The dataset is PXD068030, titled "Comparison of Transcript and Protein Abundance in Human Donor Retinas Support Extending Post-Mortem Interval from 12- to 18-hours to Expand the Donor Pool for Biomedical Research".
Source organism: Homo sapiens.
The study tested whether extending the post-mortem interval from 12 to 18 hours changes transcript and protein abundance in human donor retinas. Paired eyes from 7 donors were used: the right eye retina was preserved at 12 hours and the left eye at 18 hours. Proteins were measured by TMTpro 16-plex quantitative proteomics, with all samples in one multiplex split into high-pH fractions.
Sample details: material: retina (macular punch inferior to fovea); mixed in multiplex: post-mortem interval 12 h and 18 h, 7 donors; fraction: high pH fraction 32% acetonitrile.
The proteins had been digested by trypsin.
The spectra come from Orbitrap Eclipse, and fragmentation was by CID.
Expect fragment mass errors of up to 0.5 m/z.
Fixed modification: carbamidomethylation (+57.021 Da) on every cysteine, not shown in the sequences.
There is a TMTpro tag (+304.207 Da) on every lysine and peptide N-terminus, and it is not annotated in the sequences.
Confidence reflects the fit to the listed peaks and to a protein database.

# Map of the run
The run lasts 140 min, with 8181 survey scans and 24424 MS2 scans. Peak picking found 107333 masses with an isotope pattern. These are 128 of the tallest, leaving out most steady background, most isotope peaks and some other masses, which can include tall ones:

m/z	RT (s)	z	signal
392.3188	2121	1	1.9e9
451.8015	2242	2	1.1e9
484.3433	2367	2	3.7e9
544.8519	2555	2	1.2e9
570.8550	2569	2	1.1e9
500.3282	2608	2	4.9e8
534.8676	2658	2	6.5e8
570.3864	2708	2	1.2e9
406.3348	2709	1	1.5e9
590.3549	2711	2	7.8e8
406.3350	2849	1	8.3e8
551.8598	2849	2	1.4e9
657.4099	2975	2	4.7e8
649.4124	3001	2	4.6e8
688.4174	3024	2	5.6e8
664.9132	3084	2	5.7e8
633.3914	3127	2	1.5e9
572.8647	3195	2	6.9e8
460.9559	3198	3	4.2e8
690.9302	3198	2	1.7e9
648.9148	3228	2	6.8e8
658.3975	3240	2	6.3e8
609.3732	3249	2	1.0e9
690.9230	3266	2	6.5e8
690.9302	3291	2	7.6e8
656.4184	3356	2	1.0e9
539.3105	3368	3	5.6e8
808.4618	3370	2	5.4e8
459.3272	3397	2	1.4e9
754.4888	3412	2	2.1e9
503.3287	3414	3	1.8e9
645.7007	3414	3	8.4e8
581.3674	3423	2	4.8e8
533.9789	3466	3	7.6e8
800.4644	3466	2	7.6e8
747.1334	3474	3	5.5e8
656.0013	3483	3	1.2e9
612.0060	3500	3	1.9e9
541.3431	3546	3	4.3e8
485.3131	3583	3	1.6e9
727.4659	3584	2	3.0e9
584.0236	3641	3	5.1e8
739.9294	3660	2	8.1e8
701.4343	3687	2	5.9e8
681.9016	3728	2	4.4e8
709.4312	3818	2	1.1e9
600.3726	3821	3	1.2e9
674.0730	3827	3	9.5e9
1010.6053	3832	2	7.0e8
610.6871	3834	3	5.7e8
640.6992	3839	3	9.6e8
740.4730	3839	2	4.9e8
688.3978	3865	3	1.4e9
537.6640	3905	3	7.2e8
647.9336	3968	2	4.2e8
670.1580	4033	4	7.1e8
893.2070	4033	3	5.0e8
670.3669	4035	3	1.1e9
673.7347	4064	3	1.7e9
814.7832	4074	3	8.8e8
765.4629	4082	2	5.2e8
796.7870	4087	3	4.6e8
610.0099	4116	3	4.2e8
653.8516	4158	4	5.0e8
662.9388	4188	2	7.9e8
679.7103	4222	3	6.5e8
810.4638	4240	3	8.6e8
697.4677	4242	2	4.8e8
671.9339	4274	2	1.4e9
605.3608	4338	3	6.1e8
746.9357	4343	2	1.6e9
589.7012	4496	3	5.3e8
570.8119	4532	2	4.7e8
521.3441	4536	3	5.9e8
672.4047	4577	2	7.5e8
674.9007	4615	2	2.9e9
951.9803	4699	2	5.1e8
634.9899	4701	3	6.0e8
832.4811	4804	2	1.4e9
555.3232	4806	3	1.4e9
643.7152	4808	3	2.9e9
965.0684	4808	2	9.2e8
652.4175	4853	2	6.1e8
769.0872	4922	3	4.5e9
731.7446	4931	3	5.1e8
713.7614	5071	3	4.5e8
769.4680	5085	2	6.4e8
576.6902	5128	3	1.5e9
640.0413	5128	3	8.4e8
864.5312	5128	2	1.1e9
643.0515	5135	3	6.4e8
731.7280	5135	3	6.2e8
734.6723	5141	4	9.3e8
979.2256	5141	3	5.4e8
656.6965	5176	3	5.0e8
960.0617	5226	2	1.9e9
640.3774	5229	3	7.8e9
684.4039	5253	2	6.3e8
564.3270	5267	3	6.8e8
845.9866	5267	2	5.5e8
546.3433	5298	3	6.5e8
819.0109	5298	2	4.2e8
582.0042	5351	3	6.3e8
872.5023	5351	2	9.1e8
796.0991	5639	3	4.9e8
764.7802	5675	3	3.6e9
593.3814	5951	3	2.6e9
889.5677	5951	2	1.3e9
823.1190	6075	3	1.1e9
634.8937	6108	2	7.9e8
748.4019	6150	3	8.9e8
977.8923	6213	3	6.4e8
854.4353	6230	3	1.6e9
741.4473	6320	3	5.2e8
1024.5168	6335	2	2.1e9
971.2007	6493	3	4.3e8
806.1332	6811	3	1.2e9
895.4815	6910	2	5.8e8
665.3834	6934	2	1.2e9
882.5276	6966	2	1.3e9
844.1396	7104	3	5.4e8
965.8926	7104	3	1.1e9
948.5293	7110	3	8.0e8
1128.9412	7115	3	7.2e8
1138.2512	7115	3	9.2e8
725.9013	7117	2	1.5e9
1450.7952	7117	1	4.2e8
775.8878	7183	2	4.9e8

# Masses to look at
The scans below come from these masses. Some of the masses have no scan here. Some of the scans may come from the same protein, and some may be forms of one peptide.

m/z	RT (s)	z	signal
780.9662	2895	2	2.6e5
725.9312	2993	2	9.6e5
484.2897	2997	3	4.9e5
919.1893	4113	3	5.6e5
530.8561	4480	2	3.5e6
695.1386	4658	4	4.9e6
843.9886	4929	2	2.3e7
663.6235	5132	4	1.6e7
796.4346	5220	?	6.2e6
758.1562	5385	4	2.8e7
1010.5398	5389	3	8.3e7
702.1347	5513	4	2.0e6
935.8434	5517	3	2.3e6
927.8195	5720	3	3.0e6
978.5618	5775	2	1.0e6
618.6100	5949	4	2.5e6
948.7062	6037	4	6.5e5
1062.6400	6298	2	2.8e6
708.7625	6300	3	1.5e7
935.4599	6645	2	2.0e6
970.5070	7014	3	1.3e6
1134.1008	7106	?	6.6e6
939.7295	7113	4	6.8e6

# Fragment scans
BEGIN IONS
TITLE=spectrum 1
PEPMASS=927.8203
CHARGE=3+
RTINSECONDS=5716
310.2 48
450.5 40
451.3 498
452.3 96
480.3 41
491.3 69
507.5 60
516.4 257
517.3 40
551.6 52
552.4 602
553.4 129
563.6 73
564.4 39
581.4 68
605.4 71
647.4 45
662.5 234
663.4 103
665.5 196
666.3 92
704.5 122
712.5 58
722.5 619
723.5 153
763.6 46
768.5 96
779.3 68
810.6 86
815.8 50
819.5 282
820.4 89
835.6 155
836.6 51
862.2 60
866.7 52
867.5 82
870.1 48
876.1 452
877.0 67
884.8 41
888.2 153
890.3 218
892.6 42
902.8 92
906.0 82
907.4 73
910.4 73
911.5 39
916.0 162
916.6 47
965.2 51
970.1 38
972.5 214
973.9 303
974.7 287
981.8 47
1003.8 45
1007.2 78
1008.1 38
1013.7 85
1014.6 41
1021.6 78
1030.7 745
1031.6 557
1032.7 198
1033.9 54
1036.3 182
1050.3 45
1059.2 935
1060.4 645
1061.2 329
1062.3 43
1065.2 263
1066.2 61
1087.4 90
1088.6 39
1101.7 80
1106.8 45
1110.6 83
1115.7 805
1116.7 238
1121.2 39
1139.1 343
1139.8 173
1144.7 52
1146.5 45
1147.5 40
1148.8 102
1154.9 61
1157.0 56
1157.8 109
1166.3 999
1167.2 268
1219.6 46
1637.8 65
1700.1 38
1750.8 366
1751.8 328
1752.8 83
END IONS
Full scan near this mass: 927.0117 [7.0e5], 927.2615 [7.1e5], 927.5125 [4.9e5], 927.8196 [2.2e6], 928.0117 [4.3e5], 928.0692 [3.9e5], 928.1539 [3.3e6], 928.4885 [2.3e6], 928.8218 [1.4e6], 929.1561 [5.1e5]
Fragment annotation: 1166.3 is b(18)^2 | 1059.2 is b(16)^2 | 1115.7 is b(17)^2 | 1030.7 is b(15)^2 | 722.5 is y(4) | 552.4 is y(2) | 1031.6 is y(7) | 451.3 is y(1) | 876.1 is b(12)^2 | 1750.8 is b(12) | 1751.8 is b(12) 13C | 973.9 is b(14)^2 | 819.5 is b(11)^2 | 516.4 is y(7)^2 | 972.5 is b(5) | 1032.7 is y(7) 13C | 665.5 is y(3) | 835.6 is y(5) | 723.5 is y(4) 13C | 553.4 is y(2) 13C | 704.5 is y(4)-18 | 768.5 is b(3) | 452.3 is y(1) 13C | 666.3 is y(3) 13C | 810.6 is b(11)-18^2 | 1013.7 is y(7)-18 | 1021.6 is b(15)-18^2 | 605.4 is b(2) | 491.3 is b(1) | 1637.8 is b(11) | 862.2 is y(13)^2 | 1144.7 is y(8) | 836.6 is y(5) 13C | 916.6 is y(6)-18 | 1219.6 is b(7) | 647.4 is y(3)-18 | 970.1 is y(15)-18^2
ID: WNYGFSCSSDELPVLGLTK
Probability: 0.99
From: Galectin-3-binding protein (LGALS3BP, Q08380)

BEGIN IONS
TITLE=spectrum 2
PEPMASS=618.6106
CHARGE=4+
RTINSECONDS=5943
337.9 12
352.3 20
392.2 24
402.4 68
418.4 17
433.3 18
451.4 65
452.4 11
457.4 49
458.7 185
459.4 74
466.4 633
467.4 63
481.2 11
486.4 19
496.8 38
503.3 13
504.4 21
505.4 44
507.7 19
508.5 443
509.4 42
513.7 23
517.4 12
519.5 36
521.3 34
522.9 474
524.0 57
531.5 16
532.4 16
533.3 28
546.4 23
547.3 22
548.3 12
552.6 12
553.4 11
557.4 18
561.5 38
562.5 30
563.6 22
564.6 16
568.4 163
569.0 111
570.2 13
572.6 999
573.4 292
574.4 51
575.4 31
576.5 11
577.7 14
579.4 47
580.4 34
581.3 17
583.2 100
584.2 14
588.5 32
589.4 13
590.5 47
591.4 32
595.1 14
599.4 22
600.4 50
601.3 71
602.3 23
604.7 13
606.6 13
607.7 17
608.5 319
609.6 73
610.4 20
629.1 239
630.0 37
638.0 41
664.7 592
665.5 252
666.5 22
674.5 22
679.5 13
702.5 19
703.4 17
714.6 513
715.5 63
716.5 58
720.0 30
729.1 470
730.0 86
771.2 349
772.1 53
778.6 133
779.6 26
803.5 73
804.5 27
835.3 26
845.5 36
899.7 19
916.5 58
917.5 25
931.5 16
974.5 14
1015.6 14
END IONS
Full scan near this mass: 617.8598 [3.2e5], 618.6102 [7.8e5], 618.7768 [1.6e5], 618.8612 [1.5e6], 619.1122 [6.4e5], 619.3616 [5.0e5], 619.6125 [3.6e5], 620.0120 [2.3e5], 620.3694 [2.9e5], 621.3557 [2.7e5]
Fragment annotation: 572.6 is y(7)^2 | 466.4 is y(5)^2 | 664.7 is y(9)^2 or b(9)^2 | 714.6 is b(10)^2 | 522.9 is y(6)^2 | 729.1 is y(10)^2 | 508.5 is b(6)^2 | 771.2 is b(11)^2 | 608.5 is b(8)^2 | 629.1 is y(8)^2 | 458.7 is b(5)^2 | 778.6 is y(11)^2 | 803.5 is b(4) | 451.4 is y(1) | 916.5 is b(5) | 588.5 is y(2) | 804.5 is b(4) 13C | 917.5 is b(5) 13C | 546.4 is b(2) | 674.5 is b(3) | 589.4 is y(2) 13C | 452.4 is y(1) 13C
ID: QIQELVEAIVLPMN[+0.9840]HK
Probability: 0.90
From: 26S proteasome regulatory subunit 6A (PSMC3, P17980)

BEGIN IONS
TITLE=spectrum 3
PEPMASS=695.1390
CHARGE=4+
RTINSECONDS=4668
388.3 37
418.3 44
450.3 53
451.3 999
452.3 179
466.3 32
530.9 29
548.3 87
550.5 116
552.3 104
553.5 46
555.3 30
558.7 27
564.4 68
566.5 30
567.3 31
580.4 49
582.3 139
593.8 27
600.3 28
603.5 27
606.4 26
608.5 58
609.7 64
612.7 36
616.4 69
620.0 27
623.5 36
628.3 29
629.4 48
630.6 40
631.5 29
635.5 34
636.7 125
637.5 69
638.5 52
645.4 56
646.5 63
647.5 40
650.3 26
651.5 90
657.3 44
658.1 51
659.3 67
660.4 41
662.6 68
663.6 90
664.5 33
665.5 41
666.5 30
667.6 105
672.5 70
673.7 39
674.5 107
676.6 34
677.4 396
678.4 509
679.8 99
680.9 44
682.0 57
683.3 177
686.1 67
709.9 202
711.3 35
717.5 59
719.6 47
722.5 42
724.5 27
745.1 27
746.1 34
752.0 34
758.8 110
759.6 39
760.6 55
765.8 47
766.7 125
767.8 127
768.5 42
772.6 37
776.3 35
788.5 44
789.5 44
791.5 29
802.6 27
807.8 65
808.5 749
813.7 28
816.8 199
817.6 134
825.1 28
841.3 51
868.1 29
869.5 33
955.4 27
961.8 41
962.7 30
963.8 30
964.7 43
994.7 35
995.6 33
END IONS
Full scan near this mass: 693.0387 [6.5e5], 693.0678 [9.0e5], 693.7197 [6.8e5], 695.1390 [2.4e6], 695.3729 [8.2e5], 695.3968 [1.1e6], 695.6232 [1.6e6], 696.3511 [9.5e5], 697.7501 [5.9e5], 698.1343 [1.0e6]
Fragment annotation: -
ID: not identified

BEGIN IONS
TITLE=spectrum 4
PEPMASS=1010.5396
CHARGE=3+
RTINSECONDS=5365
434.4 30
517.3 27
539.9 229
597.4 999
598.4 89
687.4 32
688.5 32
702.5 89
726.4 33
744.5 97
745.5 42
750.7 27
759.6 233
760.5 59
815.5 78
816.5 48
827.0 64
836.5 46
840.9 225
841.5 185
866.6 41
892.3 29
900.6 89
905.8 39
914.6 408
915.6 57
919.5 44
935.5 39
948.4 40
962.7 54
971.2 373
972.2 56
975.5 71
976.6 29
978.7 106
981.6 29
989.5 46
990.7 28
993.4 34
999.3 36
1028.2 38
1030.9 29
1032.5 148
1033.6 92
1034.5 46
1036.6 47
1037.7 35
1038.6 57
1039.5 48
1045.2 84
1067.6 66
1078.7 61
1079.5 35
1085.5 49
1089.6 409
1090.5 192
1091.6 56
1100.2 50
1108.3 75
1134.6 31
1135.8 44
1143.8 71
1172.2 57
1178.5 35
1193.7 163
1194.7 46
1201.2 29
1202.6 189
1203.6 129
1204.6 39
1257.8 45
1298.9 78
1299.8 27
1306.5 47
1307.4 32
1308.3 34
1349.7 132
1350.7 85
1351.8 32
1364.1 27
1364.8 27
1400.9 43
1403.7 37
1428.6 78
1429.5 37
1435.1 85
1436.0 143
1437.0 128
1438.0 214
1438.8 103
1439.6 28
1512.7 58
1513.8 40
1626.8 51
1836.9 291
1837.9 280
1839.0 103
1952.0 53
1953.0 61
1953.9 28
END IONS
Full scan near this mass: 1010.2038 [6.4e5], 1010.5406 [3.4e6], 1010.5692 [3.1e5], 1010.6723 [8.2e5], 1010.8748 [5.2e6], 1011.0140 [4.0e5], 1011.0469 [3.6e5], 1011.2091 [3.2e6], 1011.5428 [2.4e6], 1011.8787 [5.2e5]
Fragment annotation: 597.4 is b(5)^2 | 1089.6 is y(12) | 914.6 is b(10)^2 | 971.2 is b(11)^2 | 1836.9 is y(18) | 1837.9 is y(18) 13C | 759.6 is b(8)^2 | 539.9 is b(4)^2 | 840.9 is b(9)^2 | 1090.5 is y(12) 13C | 1202.6 is y(13) | 1193.7 is b(5) | 1032.5 is y(11) | 1349.7 is y(14) | 1203.6 is y(13) 13C | 744.5 is y(8) | 1033.6 is y(11) 13C | 702.5 is b(7)^2 | 1350.7 is y(14) 13C | 815.5 is y(9) | 1108.3 is b(14)^2 | 1143.8 is b(15)^2 | 975.5 is y(10) | 1953.0 is y(19) 13C | 1078.7 is b(4) | 1512.7 is y(15) | 1172.2 is b(16)^2 | 1952.0 is y(19) | 1626.8 is y(16) | 816.5 is y(9) 13C | 1194.7 is b(5) 13C | 745.5 is y(8) 13C | 866.6 is b(2) | 1513.8 is y(15) 13C | 935.5 is a(3) | 1028.2 is b(13)^2 | 1403.7 is b(7) | 687.4 is y(7) | 434.4 is b(1) | 517.3 is y(5)
ID: EKPDDPLNYFLGGCAGGLTLGAR
Probability: 0.99
From: NADH dehydrogenase [ubiquinone] 1 alpha subcomplex subunit 11 (NDUFA11, Q86Y39)

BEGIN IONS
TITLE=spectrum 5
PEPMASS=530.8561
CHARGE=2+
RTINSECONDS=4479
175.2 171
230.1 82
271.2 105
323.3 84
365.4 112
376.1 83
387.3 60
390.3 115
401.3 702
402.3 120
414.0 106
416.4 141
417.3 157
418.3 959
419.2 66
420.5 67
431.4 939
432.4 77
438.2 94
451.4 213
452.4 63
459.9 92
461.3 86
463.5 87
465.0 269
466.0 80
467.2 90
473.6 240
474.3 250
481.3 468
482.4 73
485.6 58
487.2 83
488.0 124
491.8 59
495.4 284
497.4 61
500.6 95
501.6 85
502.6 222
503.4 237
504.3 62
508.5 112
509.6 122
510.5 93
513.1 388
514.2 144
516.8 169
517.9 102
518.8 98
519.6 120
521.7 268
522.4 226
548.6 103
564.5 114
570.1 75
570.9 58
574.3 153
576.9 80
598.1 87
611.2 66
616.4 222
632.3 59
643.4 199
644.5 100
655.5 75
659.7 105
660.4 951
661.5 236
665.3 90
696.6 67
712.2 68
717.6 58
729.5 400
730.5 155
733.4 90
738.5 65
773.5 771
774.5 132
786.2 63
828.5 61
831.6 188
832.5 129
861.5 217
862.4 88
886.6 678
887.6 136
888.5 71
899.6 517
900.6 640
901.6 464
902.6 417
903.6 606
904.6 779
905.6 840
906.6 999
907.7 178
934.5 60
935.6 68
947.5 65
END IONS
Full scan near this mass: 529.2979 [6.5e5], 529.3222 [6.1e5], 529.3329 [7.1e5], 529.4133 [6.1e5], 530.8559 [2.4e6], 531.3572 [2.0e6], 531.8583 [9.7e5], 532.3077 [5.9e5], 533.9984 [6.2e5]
Fragment annotation: -
ID: none found

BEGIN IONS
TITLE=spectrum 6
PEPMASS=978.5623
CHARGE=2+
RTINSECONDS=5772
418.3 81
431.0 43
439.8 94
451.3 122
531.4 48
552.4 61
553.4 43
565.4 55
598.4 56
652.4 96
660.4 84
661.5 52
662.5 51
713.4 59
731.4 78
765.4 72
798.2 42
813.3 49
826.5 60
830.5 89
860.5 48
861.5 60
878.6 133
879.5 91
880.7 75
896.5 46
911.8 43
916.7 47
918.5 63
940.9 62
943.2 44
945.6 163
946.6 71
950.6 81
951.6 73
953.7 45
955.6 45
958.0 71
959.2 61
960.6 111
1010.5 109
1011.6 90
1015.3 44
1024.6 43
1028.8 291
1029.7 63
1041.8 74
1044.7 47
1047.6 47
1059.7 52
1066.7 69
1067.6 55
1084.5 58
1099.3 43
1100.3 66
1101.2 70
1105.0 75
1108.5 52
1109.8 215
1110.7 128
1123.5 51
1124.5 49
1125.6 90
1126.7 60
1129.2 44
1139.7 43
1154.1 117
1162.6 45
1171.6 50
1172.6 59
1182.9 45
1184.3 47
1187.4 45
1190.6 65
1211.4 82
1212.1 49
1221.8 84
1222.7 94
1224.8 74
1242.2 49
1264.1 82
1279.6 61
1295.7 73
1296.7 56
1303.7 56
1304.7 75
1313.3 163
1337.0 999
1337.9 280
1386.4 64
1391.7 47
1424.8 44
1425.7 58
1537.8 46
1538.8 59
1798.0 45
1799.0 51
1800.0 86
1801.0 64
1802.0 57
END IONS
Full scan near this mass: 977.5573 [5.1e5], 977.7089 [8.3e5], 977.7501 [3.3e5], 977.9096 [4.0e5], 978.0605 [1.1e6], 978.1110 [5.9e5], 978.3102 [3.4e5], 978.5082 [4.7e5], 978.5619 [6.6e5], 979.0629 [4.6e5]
Fragment annotation: 945.6 is b(6) | 878.6 is y(5)-18 | 451.3 is y(1) | 1010.5 is y(6) | 652.4 is y(3) | 879.5 is y(5)-18 13C | 1125.6 is y(7) | 830.5 is b(5) | 660.4 is b(3) | 418.3 is b(1) | 731.4 is b(4) | 1224.8 is y(8) | 1295.7 is y(9) | 765.4 is y(4) | 946.6 is b(6) 13C | 1190.6 is b(8) | 1126.7 is y(7) 13C | 1172.6 is b(8)-18 | 1296.7 is y(9) 13C | 1303.7 is b(9) | 565.4 is y(2) | 1059.7 is b(7) | 531.4 is b(2) | 896.5 is y(5) | 1537.8 is y(11) | 1162.6 is a(8) | 1424.8 is y(10)
ID: LIEAVDNMLSNK isolated at M+1
Probability: 0.99
From: EH domain-containing protein 4 (EHD4, Q9H223)

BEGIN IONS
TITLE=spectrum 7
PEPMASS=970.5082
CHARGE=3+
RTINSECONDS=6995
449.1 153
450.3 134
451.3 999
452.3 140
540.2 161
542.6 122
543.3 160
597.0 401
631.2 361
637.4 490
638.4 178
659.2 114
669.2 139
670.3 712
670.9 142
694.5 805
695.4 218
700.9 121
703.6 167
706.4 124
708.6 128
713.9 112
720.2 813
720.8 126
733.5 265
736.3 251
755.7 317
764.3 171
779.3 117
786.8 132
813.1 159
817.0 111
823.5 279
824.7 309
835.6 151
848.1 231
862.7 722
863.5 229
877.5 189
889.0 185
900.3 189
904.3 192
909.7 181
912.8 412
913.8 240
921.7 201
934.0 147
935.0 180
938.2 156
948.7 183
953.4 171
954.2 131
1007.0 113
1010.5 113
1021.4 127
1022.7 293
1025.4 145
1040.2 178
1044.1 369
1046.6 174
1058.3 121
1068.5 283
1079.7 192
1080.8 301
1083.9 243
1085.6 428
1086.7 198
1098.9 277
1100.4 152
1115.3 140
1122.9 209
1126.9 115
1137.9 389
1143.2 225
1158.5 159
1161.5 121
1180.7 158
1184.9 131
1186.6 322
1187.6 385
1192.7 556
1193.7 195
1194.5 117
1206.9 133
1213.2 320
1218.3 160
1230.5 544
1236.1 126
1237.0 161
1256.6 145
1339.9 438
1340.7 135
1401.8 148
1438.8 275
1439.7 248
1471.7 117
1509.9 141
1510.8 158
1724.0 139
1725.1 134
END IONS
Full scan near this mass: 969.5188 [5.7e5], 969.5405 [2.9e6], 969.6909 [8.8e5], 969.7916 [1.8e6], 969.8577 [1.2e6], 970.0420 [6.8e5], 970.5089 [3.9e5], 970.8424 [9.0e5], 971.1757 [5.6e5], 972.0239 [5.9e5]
Fragment annotation: 451.3 is y(1) | 720.2 is b(10)^2 | 694.5 is y(3) | 862.7 is b(13)^2 | 1192.7 is b(8) | 1230.5 is b(19)^2 | 637.4 is y(2) | 1339.9 is b(9) | 1085.6 is y(6) | 912.8 is b(14)^2 | 597.0 is b(8)^2 | 1044.1 is b(16)^2 | 1186.6 is y(7) | 755.7 is b(11)^2 | 1022.7 is b(6) | 823.5 is y(4) | 1438.8 is b(10) | 733.5 is b(4) | 736.3 is y(10)^2 | 1439.7 is b(10) 13C | 695.4 is y(3) 13C | 1086.7 is y(6) 13C | 1193.7 is b(8) 13C | 638.4 is y(2) 13C | 813.1 is b(12)^2 | 1510.8 is b(11) 13C | 1509.9 is b(11) | 452.3 is y(1) 13C | 1724.0 is b(13) | 1340.7 is b(9) 13C | 1725.1 is b(13) 13C | 700.9 is y(9)^2 | 1471.7 is y(10)
ID: ALMLCEGLFVADVTDFEGWK
Probability: 0.99
From: Galectin-3-binding protein (LGALS3BP, Q08380)

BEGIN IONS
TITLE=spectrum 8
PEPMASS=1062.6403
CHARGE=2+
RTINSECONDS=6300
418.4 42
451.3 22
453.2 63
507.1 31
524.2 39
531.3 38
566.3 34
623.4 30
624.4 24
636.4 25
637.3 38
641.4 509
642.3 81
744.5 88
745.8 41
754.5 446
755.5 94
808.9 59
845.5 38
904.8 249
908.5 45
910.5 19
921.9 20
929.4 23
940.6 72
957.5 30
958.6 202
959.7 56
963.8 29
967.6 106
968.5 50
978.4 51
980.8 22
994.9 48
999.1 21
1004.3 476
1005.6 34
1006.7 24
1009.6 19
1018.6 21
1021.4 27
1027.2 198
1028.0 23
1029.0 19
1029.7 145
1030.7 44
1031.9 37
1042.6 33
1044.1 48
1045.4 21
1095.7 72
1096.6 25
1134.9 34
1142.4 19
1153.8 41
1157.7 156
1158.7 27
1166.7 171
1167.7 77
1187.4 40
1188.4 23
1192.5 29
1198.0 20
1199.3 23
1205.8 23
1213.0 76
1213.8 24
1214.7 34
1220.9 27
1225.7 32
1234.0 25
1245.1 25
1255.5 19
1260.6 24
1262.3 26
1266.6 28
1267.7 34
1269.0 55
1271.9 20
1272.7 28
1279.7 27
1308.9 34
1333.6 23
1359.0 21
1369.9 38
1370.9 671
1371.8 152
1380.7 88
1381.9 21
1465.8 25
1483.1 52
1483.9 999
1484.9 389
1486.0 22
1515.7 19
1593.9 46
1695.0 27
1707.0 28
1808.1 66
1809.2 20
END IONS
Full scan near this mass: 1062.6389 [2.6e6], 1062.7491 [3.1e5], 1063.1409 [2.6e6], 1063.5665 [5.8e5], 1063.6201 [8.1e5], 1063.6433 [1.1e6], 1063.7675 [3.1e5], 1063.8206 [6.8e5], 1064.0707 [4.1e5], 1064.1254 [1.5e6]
Fragment annotation: 1483.9 is b(13) | 1370.9 is b(12) | 641.4 is y(6) | 754.5 is y(7) | 1484.9 is b(13) 13C | 958.6 is b(7) | 1166.7 is y(12) | 1157.7 is b(9) | 1371.8 is b(12) 13C | 1029.7 is b(8) | 967.6 is y(10) | 755.5 is y(7) 13C | 744.5 is b(5) | 1380.7 is y(14) | 642.3 is y(6) 13C | 1167.7 is y(12) 13C | 940.6 is b(7)-18 | 1095.7 is y(11) | 1808.1 is b(16) | 959.7 is b(7) 13C | 968.5 is y(10) 13C | 1593.9 is y(17) | 1030.7 is b(8) 13C | 418.4 is b(1) | 531.3 is b(2) | 623.4 is y(6)-18 | 1707.0 is y(18) | 1279.7 is y(13) | 1158.7 is b(9) 13C | 1695.0 is b(15) | 1096.6 is y(11) 13C | 1381.9 is y(14) 13C | 1809.2 is b(16) 13C | 1271.9 is b(11)
ID: LLGGVTIAQGGVLPNIQAV
Probability: 0.99
From: Histone H2AX (H2AX, P16104) (or a close relative)

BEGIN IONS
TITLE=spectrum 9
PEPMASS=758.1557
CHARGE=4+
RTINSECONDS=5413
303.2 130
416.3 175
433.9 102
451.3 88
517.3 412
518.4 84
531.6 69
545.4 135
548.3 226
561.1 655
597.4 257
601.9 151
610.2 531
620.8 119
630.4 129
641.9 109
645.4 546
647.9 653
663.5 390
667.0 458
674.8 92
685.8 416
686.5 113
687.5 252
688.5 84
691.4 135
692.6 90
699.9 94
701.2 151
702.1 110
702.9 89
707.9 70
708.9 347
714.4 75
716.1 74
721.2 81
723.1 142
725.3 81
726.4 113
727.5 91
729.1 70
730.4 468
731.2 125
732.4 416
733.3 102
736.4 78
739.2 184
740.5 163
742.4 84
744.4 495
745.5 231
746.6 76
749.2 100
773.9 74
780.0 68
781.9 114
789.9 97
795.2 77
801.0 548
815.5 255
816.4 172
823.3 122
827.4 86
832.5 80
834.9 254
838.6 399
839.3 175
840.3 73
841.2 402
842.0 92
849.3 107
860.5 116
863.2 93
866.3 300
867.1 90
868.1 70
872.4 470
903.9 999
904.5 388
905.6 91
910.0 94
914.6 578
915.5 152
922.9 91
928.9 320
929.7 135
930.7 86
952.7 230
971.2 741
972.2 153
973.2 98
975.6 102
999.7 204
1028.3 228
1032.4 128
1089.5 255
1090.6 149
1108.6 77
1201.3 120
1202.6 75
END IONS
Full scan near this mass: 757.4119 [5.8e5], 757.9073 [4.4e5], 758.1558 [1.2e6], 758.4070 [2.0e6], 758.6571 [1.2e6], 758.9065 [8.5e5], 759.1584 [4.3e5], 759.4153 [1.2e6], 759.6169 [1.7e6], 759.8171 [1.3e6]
Same neutral mass as scan 4, in a different charge state. Shared peaks include scan 4's y(5), y(7), y(8), y(9), y(10), y(11), y(12) and y(13).
Fragment annotation: 971.2 is b(11)^2 | 914.6 is b(10)^2 | 744.4 is y(8) | 517.3 is y(5) | 841.2 is b(9)^2 | 838.6 is a(2) | 866.3 is y(22)^3 | 597.4 is b(5)^2 | 815.5 is y(9) | 1089.5 is y(12) | 687.5 is y(7) | 745.5 is y(8) 13C | 1028.3 is b(13)^2 | 999.7 is b(12)^2 | 416.3 is y(4) | 816.4 is y(9) 13C | 601.9 is y(13)^2 | 1090.6 is y(12) 13C | 545.4 is y(12)^2 | 303.2 is y(3) | 630.4 is y(6) | 1032.4 is y(11) | 726.4 is y(8)-18 | 433.9 is b(2)^2 | 975.6 is y(10) | 688.5 is y(7) 13C | 518.4 is y(5) 13C | 1202.6 is y(13)
ID: EKPDDPLNYFLGGCAGGLTLGAR
Probability: 0.99
From: NADH dehydrogenase [ubiquinone] 1 alpha subcomplex subunit 11 (NDUFA11, Q86Y39)

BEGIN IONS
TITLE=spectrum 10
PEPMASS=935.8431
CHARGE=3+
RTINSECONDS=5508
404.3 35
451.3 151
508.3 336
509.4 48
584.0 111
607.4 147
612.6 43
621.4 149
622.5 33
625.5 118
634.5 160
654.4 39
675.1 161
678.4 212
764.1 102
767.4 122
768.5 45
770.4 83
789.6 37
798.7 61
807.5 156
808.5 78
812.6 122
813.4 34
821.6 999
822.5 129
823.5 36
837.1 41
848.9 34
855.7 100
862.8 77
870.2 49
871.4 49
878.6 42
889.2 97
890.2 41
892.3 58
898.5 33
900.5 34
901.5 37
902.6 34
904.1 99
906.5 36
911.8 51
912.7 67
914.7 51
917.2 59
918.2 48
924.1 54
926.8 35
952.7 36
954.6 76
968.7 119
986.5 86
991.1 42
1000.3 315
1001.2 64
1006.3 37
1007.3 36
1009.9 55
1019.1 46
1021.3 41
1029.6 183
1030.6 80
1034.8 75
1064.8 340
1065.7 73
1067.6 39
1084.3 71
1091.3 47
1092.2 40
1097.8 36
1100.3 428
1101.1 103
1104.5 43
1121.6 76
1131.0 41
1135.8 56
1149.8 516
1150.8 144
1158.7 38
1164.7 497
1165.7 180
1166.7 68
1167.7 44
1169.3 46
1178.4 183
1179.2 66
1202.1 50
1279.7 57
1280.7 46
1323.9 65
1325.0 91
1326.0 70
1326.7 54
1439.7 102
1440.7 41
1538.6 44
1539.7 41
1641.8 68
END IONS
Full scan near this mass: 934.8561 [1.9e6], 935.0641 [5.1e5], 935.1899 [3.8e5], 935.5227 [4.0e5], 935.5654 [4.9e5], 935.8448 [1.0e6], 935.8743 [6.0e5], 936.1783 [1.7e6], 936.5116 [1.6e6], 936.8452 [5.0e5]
Fragment annotation: 821.6 is b(11)^2 | 1149.8 is b(17)^2 | 1164.7 is y(8) | 1100.3 is b(16)^2 | 1064.8 is b(15)^2 | 508.3 is y(2) | 1000.3 is b(14)^2 | 678.4 is y(4) | 1178.4 is b(18)^2 | 1029.6 is b(6) | 1165.7 is y(8) 13C | 675.1 is b(9)-18^2 | 634.5 is b(8)^2 | 807.5 is y(5) | 451.3 is y(1) | 607.4 is y(3) | 767.4 is b(4) | 812.6 is b(11)-18^2 | 584.0 is b(7)^2 | 764.1 is b(10)^2 | 1439.7 is y(10) | 889.2 is y(13)^2 | 1030.6 is b(6) 13C | 808.5 is y(5) 13C | 954.6 is y(6) | 1641.8 is b(11) | 1279.7 is y(9) | 509.4 is y(2) 13C | 1280.7 is y(9) 13C | 768.5 is b(4) 13C | 1440.7 is y(10) 13C | 654.4 is b(3) | 789.6 is y(5)-18 | 404.3 is b(1)
ID: VYSIYVHTVCDPLFEAVGK
Probability: 0.99
From: Caveolin-1 (CAV1, Q03135)

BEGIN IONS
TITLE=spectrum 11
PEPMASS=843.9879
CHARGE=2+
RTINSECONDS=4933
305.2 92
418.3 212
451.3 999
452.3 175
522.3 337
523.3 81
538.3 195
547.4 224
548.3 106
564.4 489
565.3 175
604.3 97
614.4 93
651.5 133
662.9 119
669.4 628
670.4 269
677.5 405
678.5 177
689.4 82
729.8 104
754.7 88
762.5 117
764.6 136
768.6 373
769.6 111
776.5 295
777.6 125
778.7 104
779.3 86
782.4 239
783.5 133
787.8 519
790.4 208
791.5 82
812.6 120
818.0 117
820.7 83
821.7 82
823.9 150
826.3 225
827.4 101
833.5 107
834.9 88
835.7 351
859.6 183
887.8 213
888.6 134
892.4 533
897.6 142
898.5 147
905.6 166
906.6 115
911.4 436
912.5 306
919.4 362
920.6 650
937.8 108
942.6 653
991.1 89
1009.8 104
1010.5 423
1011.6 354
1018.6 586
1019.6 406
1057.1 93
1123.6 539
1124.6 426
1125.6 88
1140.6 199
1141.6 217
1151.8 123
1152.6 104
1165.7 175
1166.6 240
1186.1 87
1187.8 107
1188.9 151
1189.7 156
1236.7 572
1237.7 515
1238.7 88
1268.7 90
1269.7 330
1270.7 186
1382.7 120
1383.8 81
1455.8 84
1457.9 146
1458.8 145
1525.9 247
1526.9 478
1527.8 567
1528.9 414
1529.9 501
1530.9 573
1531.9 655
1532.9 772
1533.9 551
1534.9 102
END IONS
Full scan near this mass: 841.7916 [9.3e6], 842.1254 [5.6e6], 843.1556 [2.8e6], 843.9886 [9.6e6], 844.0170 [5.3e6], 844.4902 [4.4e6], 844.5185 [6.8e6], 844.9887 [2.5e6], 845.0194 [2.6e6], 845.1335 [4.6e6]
Fragment annotation: 451.3 is y(1) | 669.4 is y(3) | 1018.6 is b(6) | 1236.7 is b(8) | 1237.7 is b(8) 13C | 1019.6 is b(6) 13C | 768.6 is y(4) | 919.4 is b(5) | 522.3 is y(2) | 1269.7 is y(8) | 670.4 is y(3) 13C | 547.4 is b(2) | 418.3 is b(1) | 790.4 is b(4) | 1140.6 is y(7) | 1270.7 is y(8) 13C | 452.3 is y(1) 13C | 1165.7 is b(7) | 897.6 is y(5) | 651.5 is y(3)-18 | 762.5 is a(4) | 769.6 is y(4) 13C | 548.3 is b(2) 13C | 604.3 is b(3) | 834.9 is prec-18^2 | 791.5 is b(4) 13C | 523.3 is y(2) 13C
ID: LEGWEVFAK
Probability: 0.99
From: NADH dehydrogenase [ubiquinone] 1 alpha subcomplex subunit 11 (NDUFA11, Q86Y39)

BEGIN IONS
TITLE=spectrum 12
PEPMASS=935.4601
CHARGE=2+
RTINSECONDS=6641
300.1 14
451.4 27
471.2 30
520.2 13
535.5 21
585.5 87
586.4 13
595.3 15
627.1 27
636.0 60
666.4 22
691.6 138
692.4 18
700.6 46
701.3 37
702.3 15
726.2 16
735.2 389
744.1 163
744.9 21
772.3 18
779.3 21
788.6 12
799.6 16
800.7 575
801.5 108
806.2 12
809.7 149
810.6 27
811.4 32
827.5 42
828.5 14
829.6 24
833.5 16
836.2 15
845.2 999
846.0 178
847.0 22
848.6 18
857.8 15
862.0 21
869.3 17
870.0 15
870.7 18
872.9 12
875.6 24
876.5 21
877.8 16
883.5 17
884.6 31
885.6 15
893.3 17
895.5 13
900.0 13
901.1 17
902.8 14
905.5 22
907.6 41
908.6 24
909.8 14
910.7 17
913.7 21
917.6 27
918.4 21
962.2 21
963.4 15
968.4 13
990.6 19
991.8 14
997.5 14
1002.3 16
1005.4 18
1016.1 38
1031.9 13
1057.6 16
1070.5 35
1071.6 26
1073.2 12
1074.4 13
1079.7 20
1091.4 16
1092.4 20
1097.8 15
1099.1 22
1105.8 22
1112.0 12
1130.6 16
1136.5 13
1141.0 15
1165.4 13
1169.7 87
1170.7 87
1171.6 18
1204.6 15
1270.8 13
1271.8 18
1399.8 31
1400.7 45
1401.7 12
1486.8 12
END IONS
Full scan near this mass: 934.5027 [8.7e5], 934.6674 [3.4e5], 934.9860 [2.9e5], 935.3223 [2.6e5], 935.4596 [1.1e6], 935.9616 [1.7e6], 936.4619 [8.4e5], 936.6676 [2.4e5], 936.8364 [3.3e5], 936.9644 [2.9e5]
Fragment annotation: 1169.7 is b(7) | 907.6 is b(5) | 701.3 is y(6) | 1070.5 is b(6) | 1399.8 is b(9) | 471.2 is y(4) | 1071.6 is b(6) 13C | 908.6 is b(5) 13C | 666.4 is b(3) | 535.5 is b(2) | 779.3 is b(4) | 702.3 is y(6) 13C
ID: MVMLQYVTESMAY
Probability: 0.99
From: Very long-chain specific acyl-CoA dehydrogenase, mitochondrial (ACADVL, P49748)

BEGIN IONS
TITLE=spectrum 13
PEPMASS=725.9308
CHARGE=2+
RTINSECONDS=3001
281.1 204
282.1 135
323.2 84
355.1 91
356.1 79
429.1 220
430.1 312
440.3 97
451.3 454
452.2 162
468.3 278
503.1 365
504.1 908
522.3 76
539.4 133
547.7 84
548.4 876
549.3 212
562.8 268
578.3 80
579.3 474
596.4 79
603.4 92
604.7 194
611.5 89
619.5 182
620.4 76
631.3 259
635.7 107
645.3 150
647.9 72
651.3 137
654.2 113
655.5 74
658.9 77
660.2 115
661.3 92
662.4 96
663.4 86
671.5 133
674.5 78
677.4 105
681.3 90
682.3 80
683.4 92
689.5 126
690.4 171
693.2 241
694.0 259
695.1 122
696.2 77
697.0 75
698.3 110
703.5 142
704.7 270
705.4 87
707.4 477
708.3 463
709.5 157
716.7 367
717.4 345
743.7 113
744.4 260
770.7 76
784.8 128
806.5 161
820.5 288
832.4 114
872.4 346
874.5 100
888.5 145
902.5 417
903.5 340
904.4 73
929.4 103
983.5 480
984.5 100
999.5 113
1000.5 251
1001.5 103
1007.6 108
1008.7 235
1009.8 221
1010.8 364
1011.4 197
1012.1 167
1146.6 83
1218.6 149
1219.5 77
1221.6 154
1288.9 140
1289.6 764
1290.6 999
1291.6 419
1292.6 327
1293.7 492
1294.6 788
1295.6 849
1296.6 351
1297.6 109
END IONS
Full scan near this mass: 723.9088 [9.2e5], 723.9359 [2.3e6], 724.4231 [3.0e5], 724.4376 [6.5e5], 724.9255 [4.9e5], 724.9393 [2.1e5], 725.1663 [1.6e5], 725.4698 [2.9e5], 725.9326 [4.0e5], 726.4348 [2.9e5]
Fragment annotation: 983.5 is y(6) | 707.4 is y(4) | 579.3 is y(3) | 451.3 is y(1) | 716.7 is prec-18^2 | 872.4 is b(4) | 820.5 is y(5) | 468.3 is b(1) | 744.4 is b(3) | 631.3 is b(2) | 1000.5 is b(6) | 452.2 is y(1) 13C | 929.4 is b(5) | 1001.5 is b(6) 13C | 984.5 is y(6) 13C | 440.3 is a(1) | 603.4 is a(2) | 522.3 is y(2)
ID: YYLQGAK
Probability: 0.99
From: Inter-alpha-trypsin inhibitor heavy chain H4 (ITIH4, Q14624)

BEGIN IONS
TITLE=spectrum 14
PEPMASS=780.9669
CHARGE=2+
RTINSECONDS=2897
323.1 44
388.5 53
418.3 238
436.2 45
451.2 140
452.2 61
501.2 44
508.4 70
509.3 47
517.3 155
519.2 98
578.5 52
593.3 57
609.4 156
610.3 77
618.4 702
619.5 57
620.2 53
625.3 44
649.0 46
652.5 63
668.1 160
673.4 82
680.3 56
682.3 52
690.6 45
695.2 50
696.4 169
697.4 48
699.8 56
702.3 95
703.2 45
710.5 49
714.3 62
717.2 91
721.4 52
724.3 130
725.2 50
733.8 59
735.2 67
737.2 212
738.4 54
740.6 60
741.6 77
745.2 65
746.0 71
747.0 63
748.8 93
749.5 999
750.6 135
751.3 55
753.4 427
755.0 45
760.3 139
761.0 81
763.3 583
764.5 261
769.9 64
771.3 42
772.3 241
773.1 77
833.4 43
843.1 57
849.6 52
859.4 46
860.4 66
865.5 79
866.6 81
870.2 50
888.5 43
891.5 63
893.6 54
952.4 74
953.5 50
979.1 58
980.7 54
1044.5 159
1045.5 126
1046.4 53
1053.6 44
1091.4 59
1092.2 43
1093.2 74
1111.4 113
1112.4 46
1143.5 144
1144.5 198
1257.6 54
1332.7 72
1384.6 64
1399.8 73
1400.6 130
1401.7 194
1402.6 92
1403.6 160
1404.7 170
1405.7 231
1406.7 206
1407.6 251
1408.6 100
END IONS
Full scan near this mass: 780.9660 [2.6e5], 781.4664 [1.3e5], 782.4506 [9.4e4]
Fragment annotation: 418.3 is b(1) | 696.4 is y(4) | 1044.5 is y(7) | 609.4 is y(3) | 517.3 is b(2) | 1143.5 is y(8) | 451.2 is y(1) | 1045.5 is y(7) 13C | 702.3 is b(4) | 865.5 is b(5) | 610.3 is y(3) 13C | 952.4 is b(6) | 508.4 is y(2) | 953.5 is b(6) 13C | 697.4 is y(4) 13C | 859.4 is y(5) | 703.2 is b(4) 13C | 1053.6 is b(7)
ID: LVGQYSTGK
Probability: 0.90
From: EH domain-containing protein 4 (EHD4, Q9H223) (or a close relative)

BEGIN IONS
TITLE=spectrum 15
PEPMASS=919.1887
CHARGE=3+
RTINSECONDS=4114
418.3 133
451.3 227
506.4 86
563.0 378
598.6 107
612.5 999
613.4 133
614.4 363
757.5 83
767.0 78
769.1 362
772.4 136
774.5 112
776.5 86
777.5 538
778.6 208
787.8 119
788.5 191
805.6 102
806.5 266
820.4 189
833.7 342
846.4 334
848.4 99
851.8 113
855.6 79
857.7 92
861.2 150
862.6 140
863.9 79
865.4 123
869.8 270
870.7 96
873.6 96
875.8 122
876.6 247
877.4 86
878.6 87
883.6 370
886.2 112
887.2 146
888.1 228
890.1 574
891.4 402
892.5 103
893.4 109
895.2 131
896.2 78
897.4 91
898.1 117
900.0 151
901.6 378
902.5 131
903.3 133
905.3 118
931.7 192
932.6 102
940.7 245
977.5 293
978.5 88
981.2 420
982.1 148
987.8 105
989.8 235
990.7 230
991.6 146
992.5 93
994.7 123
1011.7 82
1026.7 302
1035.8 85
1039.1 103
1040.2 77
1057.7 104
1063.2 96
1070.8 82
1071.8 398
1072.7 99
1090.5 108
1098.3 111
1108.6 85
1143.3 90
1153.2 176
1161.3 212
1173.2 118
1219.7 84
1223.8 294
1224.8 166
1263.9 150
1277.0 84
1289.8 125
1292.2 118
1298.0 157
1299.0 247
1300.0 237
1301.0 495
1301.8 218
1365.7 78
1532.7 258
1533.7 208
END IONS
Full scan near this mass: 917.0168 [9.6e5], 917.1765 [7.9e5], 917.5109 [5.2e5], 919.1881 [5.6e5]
Fragment annotation: 612.5 is b(5)^2 | 890.1 is b(10)^2 | 777.5 is y(3) | 981.2 is b(12)-18^2 | 1071.8 is b(13)^2 | 563.0 is b(4)^2 | 614.4 is y(2) | 769.1 is b(8)^2 | 833.7 is b(9)^2 | 1223.8 is b(5) | 977.5 is y(5) | 876.6 is y(4) | 940.7 is b(11)^2 | 451.3 is y(1) | 778.6 is y(3) 13C | 931.7 is b(11)-18^2 | 1153.2 is b(14)^2 | 1224.8 is b(5) 13C | 1090.5 is y(6) | 978.5 is y(5) 13C | 877.4 is y(4) 13C | 506.4 is b(3)^2 | 1219.7 is y(7) | 1011.7 is b(3) | 863.9 is y(12)-18^2 | 767.0 is y(10)^2
ID: KCNLVPTDEITVYYK
Probability: 0.99
From: Isoleucine--tRNA ligase, cytoplasmic (IARS1, P41252)

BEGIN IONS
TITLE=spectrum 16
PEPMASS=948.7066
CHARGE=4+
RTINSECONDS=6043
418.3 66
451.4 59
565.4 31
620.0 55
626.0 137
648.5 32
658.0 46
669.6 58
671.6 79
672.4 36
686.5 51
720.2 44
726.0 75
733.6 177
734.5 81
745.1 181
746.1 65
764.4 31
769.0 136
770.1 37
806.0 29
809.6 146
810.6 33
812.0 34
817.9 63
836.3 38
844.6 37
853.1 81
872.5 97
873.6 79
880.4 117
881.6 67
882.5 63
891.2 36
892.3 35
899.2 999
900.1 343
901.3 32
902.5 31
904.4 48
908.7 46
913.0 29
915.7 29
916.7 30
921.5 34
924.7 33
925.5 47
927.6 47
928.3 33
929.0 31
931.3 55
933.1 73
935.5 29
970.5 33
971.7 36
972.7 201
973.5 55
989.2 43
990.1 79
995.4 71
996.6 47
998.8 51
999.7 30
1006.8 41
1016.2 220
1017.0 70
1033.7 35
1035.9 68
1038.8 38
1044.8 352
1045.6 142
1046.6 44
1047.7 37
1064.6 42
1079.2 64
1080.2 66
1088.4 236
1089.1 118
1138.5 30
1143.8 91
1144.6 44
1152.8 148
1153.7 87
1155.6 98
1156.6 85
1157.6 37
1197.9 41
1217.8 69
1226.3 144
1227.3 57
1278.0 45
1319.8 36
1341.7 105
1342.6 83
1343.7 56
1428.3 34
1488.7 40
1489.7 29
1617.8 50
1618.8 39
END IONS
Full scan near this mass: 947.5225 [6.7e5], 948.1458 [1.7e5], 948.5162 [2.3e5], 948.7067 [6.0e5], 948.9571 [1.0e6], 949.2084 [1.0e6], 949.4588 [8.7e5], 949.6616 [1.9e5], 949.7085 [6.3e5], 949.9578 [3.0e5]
Fragment annotation: 899.2 is y(12)^2 | 1044.8 is y(15)^2 | 1088.4 is y(16)^2 | 1016.2 is y(14)^2 | 972.7 is y(13)^2 | 745.1 is b(9)^2 | 733.6 is b(4) or y(9)^2 | 1152.8 is y(17)^2 | 809.6 is b(10)^2 | 1226.3 is y(18)^2 | 769.0 is y(17)^3 or y(10)^2 | 880.4 is b(5) | 1341.7 is b(8) | 1155.6 is b(7) | 1143.8 is y(17)-18^2 | 1156.6 is b(7) 13C | 1342.6 is b(8) 13C | 853.1 is b(11)^2 | 995.4 is b(6) | 881.6 is b(5) 13C | 418.3 is b(1) | 451.4 is y(1) | 1617.8 is b(10) | 996.6 is b(6) 13C | 1488.7 is b(9) | 1618.8 is b(10) 13C | 565.4 is y(2) | 1489.7 is b(9) 13C
ID: ISEVFDCWFESGSM[+15.9949]PYAQVHYPFENK
Probability: 0.99
From: Isoleucine--tRNA ligase, cytoplasmic (IARS1, P41252)

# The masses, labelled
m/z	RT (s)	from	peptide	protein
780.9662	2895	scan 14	LVGQYSTGK	EHD4 (or a close relative)
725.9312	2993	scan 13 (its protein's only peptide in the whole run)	YYLQGAK	ITIH4 (rests on one peptide)
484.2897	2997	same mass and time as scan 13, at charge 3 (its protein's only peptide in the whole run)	YYLQGAK	ITIH4 (rests on one peptide)
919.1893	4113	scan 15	KCNLVPTDEITVYYK	IARS1
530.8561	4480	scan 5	not assigned	-
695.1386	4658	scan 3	not assigned	-
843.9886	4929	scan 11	LEGWEVFAK	NDUFA11
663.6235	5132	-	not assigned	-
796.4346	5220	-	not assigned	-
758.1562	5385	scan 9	EKPDDPLNYFLGGCAGGLTLGAR	NDUFA11
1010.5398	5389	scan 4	EKPDDPLNYFLGGCAGGLTLGAR	NDUFA11
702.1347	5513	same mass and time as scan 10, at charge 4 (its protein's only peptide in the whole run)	VYSIYVHTVCDPLFEAVGK	CAV1 (rests on one peptide)
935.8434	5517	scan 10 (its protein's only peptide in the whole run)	VYSIYVHTVCDPLFEAVGK	CAV1 (rests on one peptide)
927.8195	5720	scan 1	WNYGFSCSSDELPVLGLTK	LGALS3BP
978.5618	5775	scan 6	LIEAVDNMLSNK isolated at M+1	EHD4
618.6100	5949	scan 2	QIQELVEAIVLPMN[+0.9840]HK	PSMC3
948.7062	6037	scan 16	ISEVFDCWFESGSM[+15.9949]PYAQVHYPFENK	IARS1
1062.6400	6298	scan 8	LLGGVTIAQGGVLPNIQAV	H2AX (or a close relative)
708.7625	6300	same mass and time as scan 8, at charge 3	LLGGVTIAQGGVLPNIQAV	H2AX (or a close relative)
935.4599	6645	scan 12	MVMLQYVTESMAY	ACADVL
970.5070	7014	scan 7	ALMLCEGLFVADVTDFEGWK	LGALS3BP
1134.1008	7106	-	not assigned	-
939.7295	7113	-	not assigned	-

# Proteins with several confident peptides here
- Scans 1 and 7: 2 peptides of Galectin-3-binding protein (LGALS3BP, Q08380). These scans cover residues 490-508 and 522-541 of its 585 residues.
- Scans 4, 9 and 11: 2 peptides of NADH dehydrogenase [ubiquinone] 1 alpha subcomplex subunit 11 (NDUFA11, Q86Y39). These scans cover residues 82-104 and 130-138 of its 141 residues.
- Scans 6 and 14: 2 peptides of EH domain-containing protein 4 (EHD4, Q9H223). These scans cover residues 66-74 and 381-392 of its 541 residues. 1 of the peptides could also come from a close relative.
- Scans 15 and 16: 2 peptides of Isoleucine--tRNA ligase, cytoplasmic (IARS1, P41252). These scans cover residues 520-545 and 1000-1014 of its 1262 residues.